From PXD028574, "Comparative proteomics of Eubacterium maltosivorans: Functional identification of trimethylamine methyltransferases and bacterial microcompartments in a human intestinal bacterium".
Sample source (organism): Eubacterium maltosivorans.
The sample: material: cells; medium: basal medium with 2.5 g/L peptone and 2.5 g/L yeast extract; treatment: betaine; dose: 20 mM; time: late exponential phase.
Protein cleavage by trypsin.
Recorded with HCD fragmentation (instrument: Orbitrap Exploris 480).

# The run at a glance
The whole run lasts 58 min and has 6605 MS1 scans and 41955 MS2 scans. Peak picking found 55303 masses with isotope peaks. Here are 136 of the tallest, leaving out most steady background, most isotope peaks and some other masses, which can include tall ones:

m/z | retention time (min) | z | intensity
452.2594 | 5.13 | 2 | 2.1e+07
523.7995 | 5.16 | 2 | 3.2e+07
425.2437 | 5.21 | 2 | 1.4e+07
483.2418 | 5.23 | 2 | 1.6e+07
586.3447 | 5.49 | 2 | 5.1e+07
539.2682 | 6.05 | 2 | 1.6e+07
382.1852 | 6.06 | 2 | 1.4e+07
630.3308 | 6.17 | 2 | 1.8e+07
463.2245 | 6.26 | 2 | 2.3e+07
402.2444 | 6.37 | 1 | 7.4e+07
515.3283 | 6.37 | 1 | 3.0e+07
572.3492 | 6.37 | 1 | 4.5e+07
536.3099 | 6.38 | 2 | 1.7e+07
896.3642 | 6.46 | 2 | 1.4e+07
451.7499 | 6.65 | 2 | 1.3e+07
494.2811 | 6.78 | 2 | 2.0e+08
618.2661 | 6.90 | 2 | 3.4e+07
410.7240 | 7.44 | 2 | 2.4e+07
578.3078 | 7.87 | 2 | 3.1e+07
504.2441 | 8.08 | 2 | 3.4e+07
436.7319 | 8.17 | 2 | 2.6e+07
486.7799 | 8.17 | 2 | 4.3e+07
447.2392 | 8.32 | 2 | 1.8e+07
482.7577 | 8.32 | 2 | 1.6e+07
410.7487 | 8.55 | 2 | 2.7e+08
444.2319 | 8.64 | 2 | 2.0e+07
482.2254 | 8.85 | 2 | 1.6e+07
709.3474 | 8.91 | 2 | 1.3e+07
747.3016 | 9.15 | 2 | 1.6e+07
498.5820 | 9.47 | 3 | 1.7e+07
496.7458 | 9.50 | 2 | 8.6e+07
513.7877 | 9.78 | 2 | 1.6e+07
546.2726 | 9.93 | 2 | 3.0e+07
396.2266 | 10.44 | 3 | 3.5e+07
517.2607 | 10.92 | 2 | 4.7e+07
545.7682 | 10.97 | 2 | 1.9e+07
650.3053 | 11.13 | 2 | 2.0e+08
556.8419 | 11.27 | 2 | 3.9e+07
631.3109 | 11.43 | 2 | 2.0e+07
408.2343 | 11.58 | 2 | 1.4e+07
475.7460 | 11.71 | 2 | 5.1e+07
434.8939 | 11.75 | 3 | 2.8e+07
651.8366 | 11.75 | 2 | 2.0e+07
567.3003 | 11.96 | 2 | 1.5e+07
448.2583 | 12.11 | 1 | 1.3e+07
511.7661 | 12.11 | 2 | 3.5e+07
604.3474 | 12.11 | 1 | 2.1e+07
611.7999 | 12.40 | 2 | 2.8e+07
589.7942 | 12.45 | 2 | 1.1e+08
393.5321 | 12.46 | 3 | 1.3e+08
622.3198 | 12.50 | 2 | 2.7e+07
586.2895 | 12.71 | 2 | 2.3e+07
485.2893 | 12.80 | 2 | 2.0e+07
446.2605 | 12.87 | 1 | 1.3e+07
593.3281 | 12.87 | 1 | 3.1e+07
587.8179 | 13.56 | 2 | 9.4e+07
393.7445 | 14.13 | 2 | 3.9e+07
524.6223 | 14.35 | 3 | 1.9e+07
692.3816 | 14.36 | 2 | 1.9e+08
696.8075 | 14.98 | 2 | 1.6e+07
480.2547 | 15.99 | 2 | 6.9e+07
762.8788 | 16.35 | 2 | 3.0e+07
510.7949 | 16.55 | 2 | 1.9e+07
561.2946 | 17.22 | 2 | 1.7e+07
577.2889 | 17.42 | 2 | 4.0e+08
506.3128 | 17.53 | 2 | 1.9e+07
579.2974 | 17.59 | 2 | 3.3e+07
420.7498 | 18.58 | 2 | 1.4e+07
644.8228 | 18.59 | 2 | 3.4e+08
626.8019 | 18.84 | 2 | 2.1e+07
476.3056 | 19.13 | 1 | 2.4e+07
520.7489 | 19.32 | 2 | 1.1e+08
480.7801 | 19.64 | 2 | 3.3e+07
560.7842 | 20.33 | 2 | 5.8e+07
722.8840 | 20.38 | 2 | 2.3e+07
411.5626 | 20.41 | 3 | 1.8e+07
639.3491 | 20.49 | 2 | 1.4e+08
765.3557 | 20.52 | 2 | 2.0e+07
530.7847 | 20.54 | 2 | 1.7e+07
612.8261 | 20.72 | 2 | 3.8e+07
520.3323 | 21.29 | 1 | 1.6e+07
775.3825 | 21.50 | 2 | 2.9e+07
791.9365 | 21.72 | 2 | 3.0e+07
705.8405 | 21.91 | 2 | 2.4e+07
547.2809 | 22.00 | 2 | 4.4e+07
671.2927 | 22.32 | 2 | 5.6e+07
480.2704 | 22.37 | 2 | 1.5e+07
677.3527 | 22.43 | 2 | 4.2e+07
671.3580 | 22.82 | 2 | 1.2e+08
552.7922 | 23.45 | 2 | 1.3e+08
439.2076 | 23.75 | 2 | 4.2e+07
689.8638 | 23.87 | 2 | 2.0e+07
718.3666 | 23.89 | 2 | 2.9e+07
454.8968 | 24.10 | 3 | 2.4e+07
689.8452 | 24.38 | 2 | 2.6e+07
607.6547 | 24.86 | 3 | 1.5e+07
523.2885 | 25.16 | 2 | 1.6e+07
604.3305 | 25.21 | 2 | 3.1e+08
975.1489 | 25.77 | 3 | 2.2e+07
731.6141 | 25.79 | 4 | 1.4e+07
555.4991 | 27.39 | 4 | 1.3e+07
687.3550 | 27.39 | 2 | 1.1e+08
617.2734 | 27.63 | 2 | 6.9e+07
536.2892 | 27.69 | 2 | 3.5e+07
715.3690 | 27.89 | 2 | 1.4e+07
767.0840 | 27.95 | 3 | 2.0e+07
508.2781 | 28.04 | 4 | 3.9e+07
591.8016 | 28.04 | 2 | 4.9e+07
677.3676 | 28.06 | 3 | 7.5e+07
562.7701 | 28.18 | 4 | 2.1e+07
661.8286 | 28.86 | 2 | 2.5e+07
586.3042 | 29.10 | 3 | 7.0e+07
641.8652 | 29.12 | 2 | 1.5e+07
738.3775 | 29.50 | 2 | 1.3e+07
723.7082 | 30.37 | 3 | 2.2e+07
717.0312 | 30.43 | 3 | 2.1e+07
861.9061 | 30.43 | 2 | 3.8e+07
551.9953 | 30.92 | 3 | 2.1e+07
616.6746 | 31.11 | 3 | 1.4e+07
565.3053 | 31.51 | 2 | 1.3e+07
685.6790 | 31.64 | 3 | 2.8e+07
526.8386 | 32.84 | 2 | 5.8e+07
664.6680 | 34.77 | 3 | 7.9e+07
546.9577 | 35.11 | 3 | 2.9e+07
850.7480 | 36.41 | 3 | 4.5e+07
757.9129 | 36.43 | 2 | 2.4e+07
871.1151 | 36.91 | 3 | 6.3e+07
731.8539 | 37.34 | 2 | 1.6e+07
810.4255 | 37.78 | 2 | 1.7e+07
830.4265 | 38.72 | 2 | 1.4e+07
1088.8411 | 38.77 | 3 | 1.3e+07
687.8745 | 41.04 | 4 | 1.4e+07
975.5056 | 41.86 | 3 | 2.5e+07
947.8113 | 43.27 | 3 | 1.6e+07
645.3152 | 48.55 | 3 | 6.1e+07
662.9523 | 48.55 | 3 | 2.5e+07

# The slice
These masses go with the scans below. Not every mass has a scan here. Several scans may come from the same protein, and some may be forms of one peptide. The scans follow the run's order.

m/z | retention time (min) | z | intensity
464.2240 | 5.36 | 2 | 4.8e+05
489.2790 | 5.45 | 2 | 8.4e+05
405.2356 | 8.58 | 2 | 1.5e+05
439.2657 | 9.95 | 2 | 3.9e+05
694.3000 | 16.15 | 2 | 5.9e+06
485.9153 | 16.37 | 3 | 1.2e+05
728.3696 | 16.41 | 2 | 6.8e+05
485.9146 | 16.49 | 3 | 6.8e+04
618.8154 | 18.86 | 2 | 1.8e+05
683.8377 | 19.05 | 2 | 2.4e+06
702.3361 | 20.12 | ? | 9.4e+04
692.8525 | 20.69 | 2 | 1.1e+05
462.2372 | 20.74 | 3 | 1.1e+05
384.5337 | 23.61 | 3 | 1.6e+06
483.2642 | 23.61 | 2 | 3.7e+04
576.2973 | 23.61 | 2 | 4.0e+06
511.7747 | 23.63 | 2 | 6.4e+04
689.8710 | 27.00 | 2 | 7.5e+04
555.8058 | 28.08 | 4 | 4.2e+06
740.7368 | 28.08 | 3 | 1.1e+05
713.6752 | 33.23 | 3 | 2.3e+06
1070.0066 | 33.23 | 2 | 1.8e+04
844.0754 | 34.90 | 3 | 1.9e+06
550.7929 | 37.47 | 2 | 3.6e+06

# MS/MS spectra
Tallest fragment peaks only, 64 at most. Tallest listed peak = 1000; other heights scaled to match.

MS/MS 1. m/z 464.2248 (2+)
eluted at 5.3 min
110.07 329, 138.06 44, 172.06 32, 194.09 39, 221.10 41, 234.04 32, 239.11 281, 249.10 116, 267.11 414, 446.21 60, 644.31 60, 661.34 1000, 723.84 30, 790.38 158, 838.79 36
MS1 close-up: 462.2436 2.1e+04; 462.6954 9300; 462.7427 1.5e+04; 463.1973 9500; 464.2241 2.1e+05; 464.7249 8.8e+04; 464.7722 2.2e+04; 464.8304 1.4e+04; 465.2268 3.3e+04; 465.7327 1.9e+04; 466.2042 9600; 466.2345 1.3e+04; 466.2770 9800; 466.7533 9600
Putative peptide: HEPFQNR (probable)
From: short-chain-enoyl-CoA hydratase (CPZ25_015200, A0A4P9CAJ7)
Ion assignments: Imm-H (110.07), a2 (239.11), b2-18 (249.10), b2 (267.11), y5-17 (644.31), y5 (661.34), y6 (790.38)

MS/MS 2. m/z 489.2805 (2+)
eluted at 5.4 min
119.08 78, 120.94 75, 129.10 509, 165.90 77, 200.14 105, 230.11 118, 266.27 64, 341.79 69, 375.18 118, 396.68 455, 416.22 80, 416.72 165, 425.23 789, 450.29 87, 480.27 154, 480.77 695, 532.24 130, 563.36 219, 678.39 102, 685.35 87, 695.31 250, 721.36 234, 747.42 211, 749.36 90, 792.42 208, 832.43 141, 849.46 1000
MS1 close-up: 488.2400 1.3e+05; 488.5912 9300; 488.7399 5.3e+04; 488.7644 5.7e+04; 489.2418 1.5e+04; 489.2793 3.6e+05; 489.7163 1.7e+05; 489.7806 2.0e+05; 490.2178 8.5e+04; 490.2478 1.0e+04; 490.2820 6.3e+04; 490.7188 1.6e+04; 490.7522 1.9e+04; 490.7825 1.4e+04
Putative peptide: KGNDIFRK (secure)
From: short-chain-enoyl-CoA hydratase (CPZ25_015200, A0A4P9CAJ7)
Ion assignments: y1-18 (129.10), b7^2 (416.22), y7-17^2 (416.72), y7^2 (425.23), y3 (450.29), p-18^2 (480.27), p-17^2 (480.77), y4 (563.36), y5 (678.39), y7-17 (832.43), y7 (849.46)

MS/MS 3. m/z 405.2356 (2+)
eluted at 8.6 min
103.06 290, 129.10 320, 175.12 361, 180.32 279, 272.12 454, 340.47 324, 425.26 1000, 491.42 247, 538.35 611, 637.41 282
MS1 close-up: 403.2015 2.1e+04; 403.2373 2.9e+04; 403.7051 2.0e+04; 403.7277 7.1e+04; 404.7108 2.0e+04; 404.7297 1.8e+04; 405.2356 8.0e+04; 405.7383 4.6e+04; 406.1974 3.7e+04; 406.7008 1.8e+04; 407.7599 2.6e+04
Putative peptide: GDVLLHR (secure)
From: Flavoprotein (CPZ25_010680, A0A4P9C8F1)
Ion assignments: y1 (175.12), b3 (272.12), y3 (425.26), y4 (538.35)

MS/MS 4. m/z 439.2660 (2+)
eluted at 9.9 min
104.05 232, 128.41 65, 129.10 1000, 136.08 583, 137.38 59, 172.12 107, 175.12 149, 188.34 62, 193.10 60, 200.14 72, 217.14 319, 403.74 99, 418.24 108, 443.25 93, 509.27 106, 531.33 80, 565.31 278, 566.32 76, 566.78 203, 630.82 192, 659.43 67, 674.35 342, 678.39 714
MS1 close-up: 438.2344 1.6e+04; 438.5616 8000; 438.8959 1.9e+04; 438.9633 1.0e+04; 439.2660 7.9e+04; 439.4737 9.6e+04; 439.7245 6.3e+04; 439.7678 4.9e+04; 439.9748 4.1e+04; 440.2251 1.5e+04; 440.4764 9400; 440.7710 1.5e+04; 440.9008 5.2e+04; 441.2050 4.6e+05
Putative peptide: AKLNYLR (probable)
From: Large ribosomal subunit protein bL19 (rplS, A0A4P9CCZ9)
Ion assignments: Imm-Y (136.08), y1 (175.12), b2 (200.14), y6^2 (403.74), y4 (565.31), y5 (678.39)

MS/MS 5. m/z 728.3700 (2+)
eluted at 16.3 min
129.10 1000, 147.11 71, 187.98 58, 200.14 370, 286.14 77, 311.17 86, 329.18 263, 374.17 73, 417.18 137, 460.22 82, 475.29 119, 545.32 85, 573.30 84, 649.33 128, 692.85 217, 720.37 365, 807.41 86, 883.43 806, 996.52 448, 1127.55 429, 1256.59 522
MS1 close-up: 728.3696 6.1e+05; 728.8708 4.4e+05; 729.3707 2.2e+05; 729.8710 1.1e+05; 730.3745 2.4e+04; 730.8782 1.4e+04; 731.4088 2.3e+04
Putative peptide: AKEMLYAC[+71.0371]TNIK (probable)
From: short-chain-enoyl-CoA hydratase (CPZ25_015200, A0A4P9CAJ7)
Ion assignments: y1-18 (129.10), y1 (147.11), b2 (200.14), b3-18 (311.17), b3 (329.18), internal EML (374.17), b4 (460.22), y4 (475.29), b5 (573.30), y5 (649.33), y11^2 (692.85), y6 (720.37), b7 (807.41), y7 (883.43), y8 (996.52), y9 (1127.55), y10 (1256.59)

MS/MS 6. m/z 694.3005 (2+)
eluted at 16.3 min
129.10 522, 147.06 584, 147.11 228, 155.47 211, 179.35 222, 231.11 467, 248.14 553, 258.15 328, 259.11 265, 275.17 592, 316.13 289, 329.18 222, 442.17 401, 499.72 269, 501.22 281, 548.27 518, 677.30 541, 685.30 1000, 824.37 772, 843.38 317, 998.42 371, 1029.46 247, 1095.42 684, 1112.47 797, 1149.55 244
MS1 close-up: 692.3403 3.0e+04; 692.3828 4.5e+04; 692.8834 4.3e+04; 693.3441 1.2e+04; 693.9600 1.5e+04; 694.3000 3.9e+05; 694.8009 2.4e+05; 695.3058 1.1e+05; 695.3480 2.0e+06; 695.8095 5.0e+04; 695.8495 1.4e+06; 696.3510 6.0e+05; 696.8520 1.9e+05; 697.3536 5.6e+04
Putative peptide: QFGGC[+71.0371]FESADQK (probable)
From: short-chain-enoyl-CoA hydratase (CPZ25_015200, A0A4P9CAJ7)
Ion assignments: y1-18 (129.10), y1 (147.11), a2 (248.14), y2-17 (258.15), b2-17 (259.11), y2 (275.17), b3-17 (316.13), y8^2 (499.72), y5 (548.27), y6 (677.30), p-18^2 (685.30), y7 (824.37), b9 (998.42), b10-18 (1095.42), y10 (1112.47)

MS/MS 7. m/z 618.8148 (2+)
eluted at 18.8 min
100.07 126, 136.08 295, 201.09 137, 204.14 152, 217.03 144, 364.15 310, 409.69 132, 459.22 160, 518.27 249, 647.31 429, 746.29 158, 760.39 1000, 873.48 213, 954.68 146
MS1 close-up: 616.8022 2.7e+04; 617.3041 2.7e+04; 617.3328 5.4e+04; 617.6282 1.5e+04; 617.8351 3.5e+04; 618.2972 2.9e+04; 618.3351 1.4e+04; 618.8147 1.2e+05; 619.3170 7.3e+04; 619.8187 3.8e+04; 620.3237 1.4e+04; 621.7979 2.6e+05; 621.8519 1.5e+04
Putative peptide: EAYILETAGNR (secure)
From: Dipeptidase (CPZ25_003950, A0A4P9C4Z2)
Ion assignments: Imm-Y (136.08), b2 (201.09), b3 (364.15), b4-18 (459.22), y5 (518.27), y6 (647.31), y7 (760.39), y8 (873.48)

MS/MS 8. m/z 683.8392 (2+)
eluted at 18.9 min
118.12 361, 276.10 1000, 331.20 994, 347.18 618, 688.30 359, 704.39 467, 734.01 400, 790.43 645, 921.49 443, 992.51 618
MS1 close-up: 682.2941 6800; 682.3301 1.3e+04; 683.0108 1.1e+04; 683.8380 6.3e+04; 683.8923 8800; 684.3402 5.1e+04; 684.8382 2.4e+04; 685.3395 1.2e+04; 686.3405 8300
Putative peptide: SMGVAMSSATLPSK (probable)
From: Dihydroxyacetone kinase subunit DhaK (CPZ25_014550, A0A4P9CD33)
Ion assignments: b3 (276.10), y3 (331.20), y8 (790.43), y10 (992.51)

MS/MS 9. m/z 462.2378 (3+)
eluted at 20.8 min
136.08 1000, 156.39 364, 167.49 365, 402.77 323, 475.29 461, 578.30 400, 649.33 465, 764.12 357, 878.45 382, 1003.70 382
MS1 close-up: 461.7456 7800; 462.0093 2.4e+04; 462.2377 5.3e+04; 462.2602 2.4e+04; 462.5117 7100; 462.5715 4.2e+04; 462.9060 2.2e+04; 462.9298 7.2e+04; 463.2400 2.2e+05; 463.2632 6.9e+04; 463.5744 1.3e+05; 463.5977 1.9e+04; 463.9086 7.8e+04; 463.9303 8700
Against scan 5, the neutral mass is about 71.03 Da lighter. The peaks in common include scan 5's y4. Shifted by that mass: that scan's y5 to 578.30, y6 to 649.33.
Putative peptide: AKEMLYACTNIK (probable)
From: short-chain-enoyl-CoA hydratase (CPZ25_015200, A0A4P9CAJ7)
Ion assignments: Imm-Y (136.08), y4 (475.29), y5 (578.30), y6 (649.33)

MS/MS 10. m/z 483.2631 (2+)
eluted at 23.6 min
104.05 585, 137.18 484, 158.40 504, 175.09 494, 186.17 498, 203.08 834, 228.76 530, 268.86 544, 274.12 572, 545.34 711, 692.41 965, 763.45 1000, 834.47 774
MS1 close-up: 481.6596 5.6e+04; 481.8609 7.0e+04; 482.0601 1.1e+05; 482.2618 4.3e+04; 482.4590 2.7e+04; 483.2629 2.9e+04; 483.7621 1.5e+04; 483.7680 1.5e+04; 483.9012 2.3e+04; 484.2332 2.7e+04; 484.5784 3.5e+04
Putative peptide: MAAFLEKR (secure)
From: short-chain-enoyl-CoA hydratase (CPZ25_015200, A0A4P9CAJ7)
Ion assignments: Imm-M (104.05), a2 (175.09), b2 (203.08), b3 (274.12), y4 (545.34), y5 (692.41), y6 (763.45), y7 (834.47)

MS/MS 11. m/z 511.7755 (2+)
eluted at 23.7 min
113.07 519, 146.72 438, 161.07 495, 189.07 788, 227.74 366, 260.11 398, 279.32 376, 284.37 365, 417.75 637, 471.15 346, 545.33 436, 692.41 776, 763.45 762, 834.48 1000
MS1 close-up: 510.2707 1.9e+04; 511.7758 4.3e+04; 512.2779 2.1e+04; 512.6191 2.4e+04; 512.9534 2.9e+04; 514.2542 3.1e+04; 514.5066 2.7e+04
Compared with scan 10, this peptide measures about 57.02 Da heavier. The two peak together, so the shorter may have broken off the longer in the ion source. Recurring here: that scan's y4, y5, y6 and y7. Shifted by that mass: scan 10's b2 to 260.11 (b3 here).
Putative peptide: GMAAFLEKR (secure)
From: short-chain-enoyl-CoA hydratase (CPZ25_015200, A0A4P9CAJ7)
Ion assignments: a2 (161.07), b2 (189.07), b3 (260.11), y7^2 (417.75), y4 (545.33), y5 (692.41), y6 (763.45), y7 (834.48)

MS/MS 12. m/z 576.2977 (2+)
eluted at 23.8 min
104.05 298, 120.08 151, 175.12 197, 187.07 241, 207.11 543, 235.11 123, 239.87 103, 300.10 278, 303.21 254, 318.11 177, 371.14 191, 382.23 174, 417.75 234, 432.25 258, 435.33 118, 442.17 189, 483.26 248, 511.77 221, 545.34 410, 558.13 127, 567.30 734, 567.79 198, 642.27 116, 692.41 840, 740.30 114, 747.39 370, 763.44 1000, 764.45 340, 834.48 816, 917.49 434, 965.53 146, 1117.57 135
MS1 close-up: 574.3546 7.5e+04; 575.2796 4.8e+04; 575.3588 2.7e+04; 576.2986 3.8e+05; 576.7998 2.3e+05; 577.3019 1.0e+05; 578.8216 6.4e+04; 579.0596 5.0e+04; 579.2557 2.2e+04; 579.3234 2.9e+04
Relative to scan 11, this peptide measures about 129.04 Da heavier. The two peak together, so the shorter may have broken off the longer in the ion source. Shared peaks include scan 11's y4, y5, y6, y7 and y7^2. Shifted by that mass: that scan's b2 to 318.11 (b3 here).
Putative peptide: EGMAAFLEKR (secure)
From: short-chain-enoyl-CoA hydratase (CPZ25_015200, A0A4P9CAJ7)
Ion assignments: Imm-M (104.05), Imm-F (120.08), y1 (175.12), b2 (187.07), b3-18 (300.10), y2 (303.21), b3 (318.11), b4-18 (371.14), y6^2 (382.23), y7^2 (417.75), y3 (432.25), b5-18 (442.17), y8^2 (483.26), y9^2 (511.77), y4 (545.34), p-18^2 (567.30), p-17^2 (567.79), y5 (692.41), y6 (763.44), y7 (834.48), y8 (965.53)

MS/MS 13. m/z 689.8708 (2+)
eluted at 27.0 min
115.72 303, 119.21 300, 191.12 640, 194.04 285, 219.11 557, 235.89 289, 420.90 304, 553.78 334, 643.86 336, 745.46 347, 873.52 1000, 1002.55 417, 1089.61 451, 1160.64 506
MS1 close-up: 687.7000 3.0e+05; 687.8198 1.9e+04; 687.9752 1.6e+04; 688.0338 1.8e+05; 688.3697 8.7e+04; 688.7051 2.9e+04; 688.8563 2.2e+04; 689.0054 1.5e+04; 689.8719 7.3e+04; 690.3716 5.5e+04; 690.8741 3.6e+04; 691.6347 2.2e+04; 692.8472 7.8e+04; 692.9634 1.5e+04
Putative peptide: AFASEGASLVLTGR (probable)
From: KR domain-containing protein (CPZ25_009010, A0A4P9C7P3)
Ion assignments: a2 (191.12), b2 (219.11), y7 (745.46), y9 (873.52), y10 (1002.55), y11 (1089.61), y12 (1160.64)

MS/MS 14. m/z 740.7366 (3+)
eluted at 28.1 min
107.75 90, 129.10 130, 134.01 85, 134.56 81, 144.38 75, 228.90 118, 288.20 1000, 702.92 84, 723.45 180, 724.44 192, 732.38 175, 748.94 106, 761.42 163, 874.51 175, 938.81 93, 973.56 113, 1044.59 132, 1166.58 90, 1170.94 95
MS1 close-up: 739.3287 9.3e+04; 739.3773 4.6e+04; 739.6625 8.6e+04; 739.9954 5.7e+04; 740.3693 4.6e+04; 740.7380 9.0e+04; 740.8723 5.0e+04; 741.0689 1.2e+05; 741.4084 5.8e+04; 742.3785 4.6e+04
Putative peptide: GFVKYEPQGAVAVITIDREK (probable)
From: short-chain-enoyl-CoA hydratase (CPZ25_015200, A0A4P9CAJ7)
Ion assignments: y1-18 (129.10), y14^2 (748.94), y6 (761.42), y7 (874.51), y8 (973.56), y9 (1044.59)

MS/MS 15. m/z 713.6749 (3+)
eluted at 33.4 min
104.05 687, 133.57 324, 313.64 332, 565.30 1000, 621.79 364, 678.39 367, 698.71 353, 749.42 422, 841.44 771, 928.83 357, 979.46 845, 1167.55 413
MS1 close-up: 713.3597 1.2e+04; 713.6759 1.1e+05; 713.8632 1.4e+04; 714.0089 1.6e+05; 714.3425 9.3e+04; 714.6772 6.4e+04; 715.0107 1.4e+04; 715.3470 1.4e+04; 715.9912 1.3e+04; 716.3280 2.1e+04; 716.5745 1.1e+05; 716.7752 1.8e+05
Putative peptide: KAINDGLEMGMDDAIAFEAK (probable)
From: short-chain-enoyl-CoA hydratase (CPZ25_015200, A0A4P9CAJ7)
Ion assignments: Imm-M (104.05), y5 (565.30), y6 (678.39), y7 (749.42), b8 (841.44), y9 (979.46), y11 (1167.55)

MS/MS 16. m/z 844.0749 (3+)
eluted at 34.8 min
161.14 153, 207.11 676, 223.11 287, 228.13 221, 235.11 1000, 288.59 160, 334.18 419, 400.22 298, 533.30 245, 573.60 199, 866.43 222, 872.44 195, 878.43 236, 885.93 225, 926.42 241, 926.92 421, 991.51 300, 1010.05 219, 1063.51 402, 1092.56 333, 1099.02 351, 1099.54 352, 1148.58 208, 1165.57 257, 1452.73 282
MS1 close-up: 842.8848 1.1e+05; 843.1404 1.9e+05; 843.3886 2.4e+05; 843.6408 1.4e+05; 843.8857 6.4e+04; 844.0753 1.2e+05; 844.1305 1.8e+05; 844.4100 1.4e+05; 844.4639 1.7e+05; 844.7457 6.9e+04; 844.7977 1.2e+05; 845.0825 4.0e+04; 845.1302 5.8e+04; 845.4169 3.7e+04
Putative peptide: SFVAGADIGEMSSLTQAEGEAFGKK (uncertain)
From: short-chain-enoyl-CoA hydratase (CPZ25_015200, A0A4P9CAJ7), if the peptide is right
Ion assignments: a2 (207.11), internal VAG (228.13), b2 (235.11), b3 (334.18), y5-17 (533.30), y21^2 (1063.51), y22^2 (1099.02), y23^2 (1148.58), y11 (1165.57), y14 (1452.73)

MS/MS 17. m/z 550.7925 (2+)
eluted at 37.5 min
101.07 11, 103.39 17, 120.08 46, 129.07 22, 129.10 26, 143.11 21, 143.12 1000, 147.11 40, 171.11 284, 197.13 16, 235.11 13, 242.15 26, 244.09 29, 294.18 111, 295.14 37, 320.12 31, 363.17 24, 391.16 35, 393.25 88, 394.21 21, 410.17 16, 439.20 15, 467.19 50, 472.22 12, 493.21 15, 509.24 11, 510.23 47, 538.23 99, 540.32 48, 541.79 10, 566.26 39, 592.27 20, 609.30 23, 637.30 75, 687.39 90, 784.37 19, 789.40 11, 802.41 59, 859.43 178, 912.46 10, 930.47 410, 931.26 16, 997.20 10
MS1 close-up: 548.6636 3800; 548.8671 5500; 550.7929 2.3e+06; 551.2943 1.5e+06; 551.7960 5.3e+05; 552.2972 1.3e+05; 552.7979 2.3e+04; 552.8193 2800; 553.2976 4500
Putative peptide: GIAGDFFVFK (secure)
From: Dihydroxyacetone kinase subunit DhaK (CPZ25_014550, A0A4P9CD33)
Ion assignments: internal AG-28 (101.07), Imm-F (120.08), internal AG (129.07), y1-18 (129.10), a2 (143.12), y1 (147.11), b2 (171.11), b3 (242.15), internal AGD (244.09), y2 (294.18), internal FF (295.14), internal GDF (320.12), internal AGDF (391.16), y3 (393.25), internal FFV (394.21), internal DFF (410.17), internal GDFF (467.19), internal DFFV (509.24), y4 (540.32), p-18^2 (541.79), y5 (687.39), b8-18 (789.40), y6 (802.41), y7 (859.43), y8-18 (912.46), y8 (930.47)

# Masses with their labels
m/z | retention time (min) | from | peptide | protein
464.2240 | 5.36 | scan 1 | HEPFQNR | short-chain-enoyl-CoA hydratase (A0A4P9CAJ7)
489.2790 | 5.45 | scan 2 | KGNDIFRK | short-chain-enoyl-CoA hydratase (A0A4P9CAJ7)
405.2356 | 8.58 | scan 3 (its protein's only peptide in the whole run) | GDVLLHR | Flavoprotein (A0A4P9C8F1) (rests on one peptide)
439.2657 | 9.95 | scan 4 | AKLNYLR | rplS
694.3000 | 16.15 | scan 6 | QFGGC[+71.0371]FESADQK | short-chain-enoyl-CoA hydratase (A0A4P9CAJ7)
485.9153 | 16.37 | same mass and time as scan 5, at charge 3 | AKEMLYAC[+71.0371]TNIK | short-chain-enoyl-CoA hydratase (A0A4P9CAJ7)
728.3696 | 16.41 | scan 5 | AKEMLYAC[+71.0371]TNIK | short-chain-enoyl-CoA hydratase (A0A4P9CAJ7)
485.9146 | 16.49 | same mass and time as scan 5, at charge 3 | AKEMLYAC[+71.0371]TNIK | short-chain-enoyl-CoA hydratase (A0A4P9CAJ7)
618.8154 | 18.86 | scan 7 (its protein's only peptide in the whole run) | EAYILETAGNR | Dipeptidase (A0A4P9C4Z2) (rests on one peptide)
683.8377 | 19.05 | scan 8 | SMGVAMSSATLPSK | Dihydroxyacetone kinase subunit DhaK (A0A4P9CD33)
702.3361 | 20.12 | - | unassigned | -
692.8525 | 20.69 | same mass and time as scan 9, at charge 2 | AKEMLYACTNIK | short-chain-enoyl-CoA hydratase (A0A4P9CAJ7)
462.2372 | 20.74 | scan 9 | AKEMLYACTNIK | short-chain-enoyl-CoA hydratase (A0A4P9CAJ7)
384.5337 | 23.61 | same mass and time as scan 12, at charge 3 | EGMAAFLEKR | short-chain-enoyl-CoA hydratase (A0A4P9CAJ7)
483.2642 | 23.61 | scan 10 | MAAFLEKR | short-chain-enoyl-CoA hydratase (A0A4P9CAJ7)
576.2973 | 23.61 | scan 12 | EGMAAFLEKR | short-chain-enoyl-CoA hydratase (A0A4P9CAJ7)
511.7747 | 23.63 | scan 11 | GMAAFLEKR | short-chain-enoyl-CoA hydratase (A0A4P9CAJ7)
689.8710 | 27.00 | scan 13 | AFASEGASLVLTGR | KR domain-containing protein (A0A4P9C7P3)
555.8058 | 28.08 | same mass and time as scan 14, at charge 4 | GFVKYEPQGAVAVITIDREK | short-chain-enoyl-CoA hydratase (A0A4P9CAJ7)
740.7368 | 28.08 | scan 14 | GFVKYEPQGAVAVITIDREK | short-chain-enoyl-CoA hydratase (A0A4P9CAJ7)
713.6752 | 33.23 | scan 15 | KAINDGLEMGMDDAIAFEAK | short-chain-enoyl-CoA hydratase (A0A4P9CAJ7)
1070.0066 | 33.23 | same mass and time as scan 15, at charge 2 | KAINDGLEMGMDDAIAFEAK | short-chain-enoyl-CoA hydratase (A0A4P9CAJ7)
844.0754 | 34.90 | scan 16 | SFVAGADIGEMSSLTQAEGEAFGKK (uncertain) | short-chain-enoyl-CoA hydratase (A0A4P9CAJ7), if the peptide is right
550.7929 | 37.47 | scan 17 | GIAGDFFVFK | Dihydroxyacetone kinase subunit DhaK (A0A4P9CD33)

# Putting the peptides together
- Scans 1, 2, 5, 6, 9, 10, 11, 12, 14 and 15: 9 peptides of short-chain-enoyl-CoA hydratase (CPZ25_015200, A0A4P9CAJ7). These scans cover residues 2-21, 82-89, 155-166, 209-250 and 252-258 of its 258 residues. Scan 16 may belong here too.
- Scans 8 and 17: 2 peptides of Dihydroxyacetone kinase subunit DhaK (CPZ25_014550, A0A4P9CD33). These scans cover residues 153-162 and 190-203 of its 336 residues.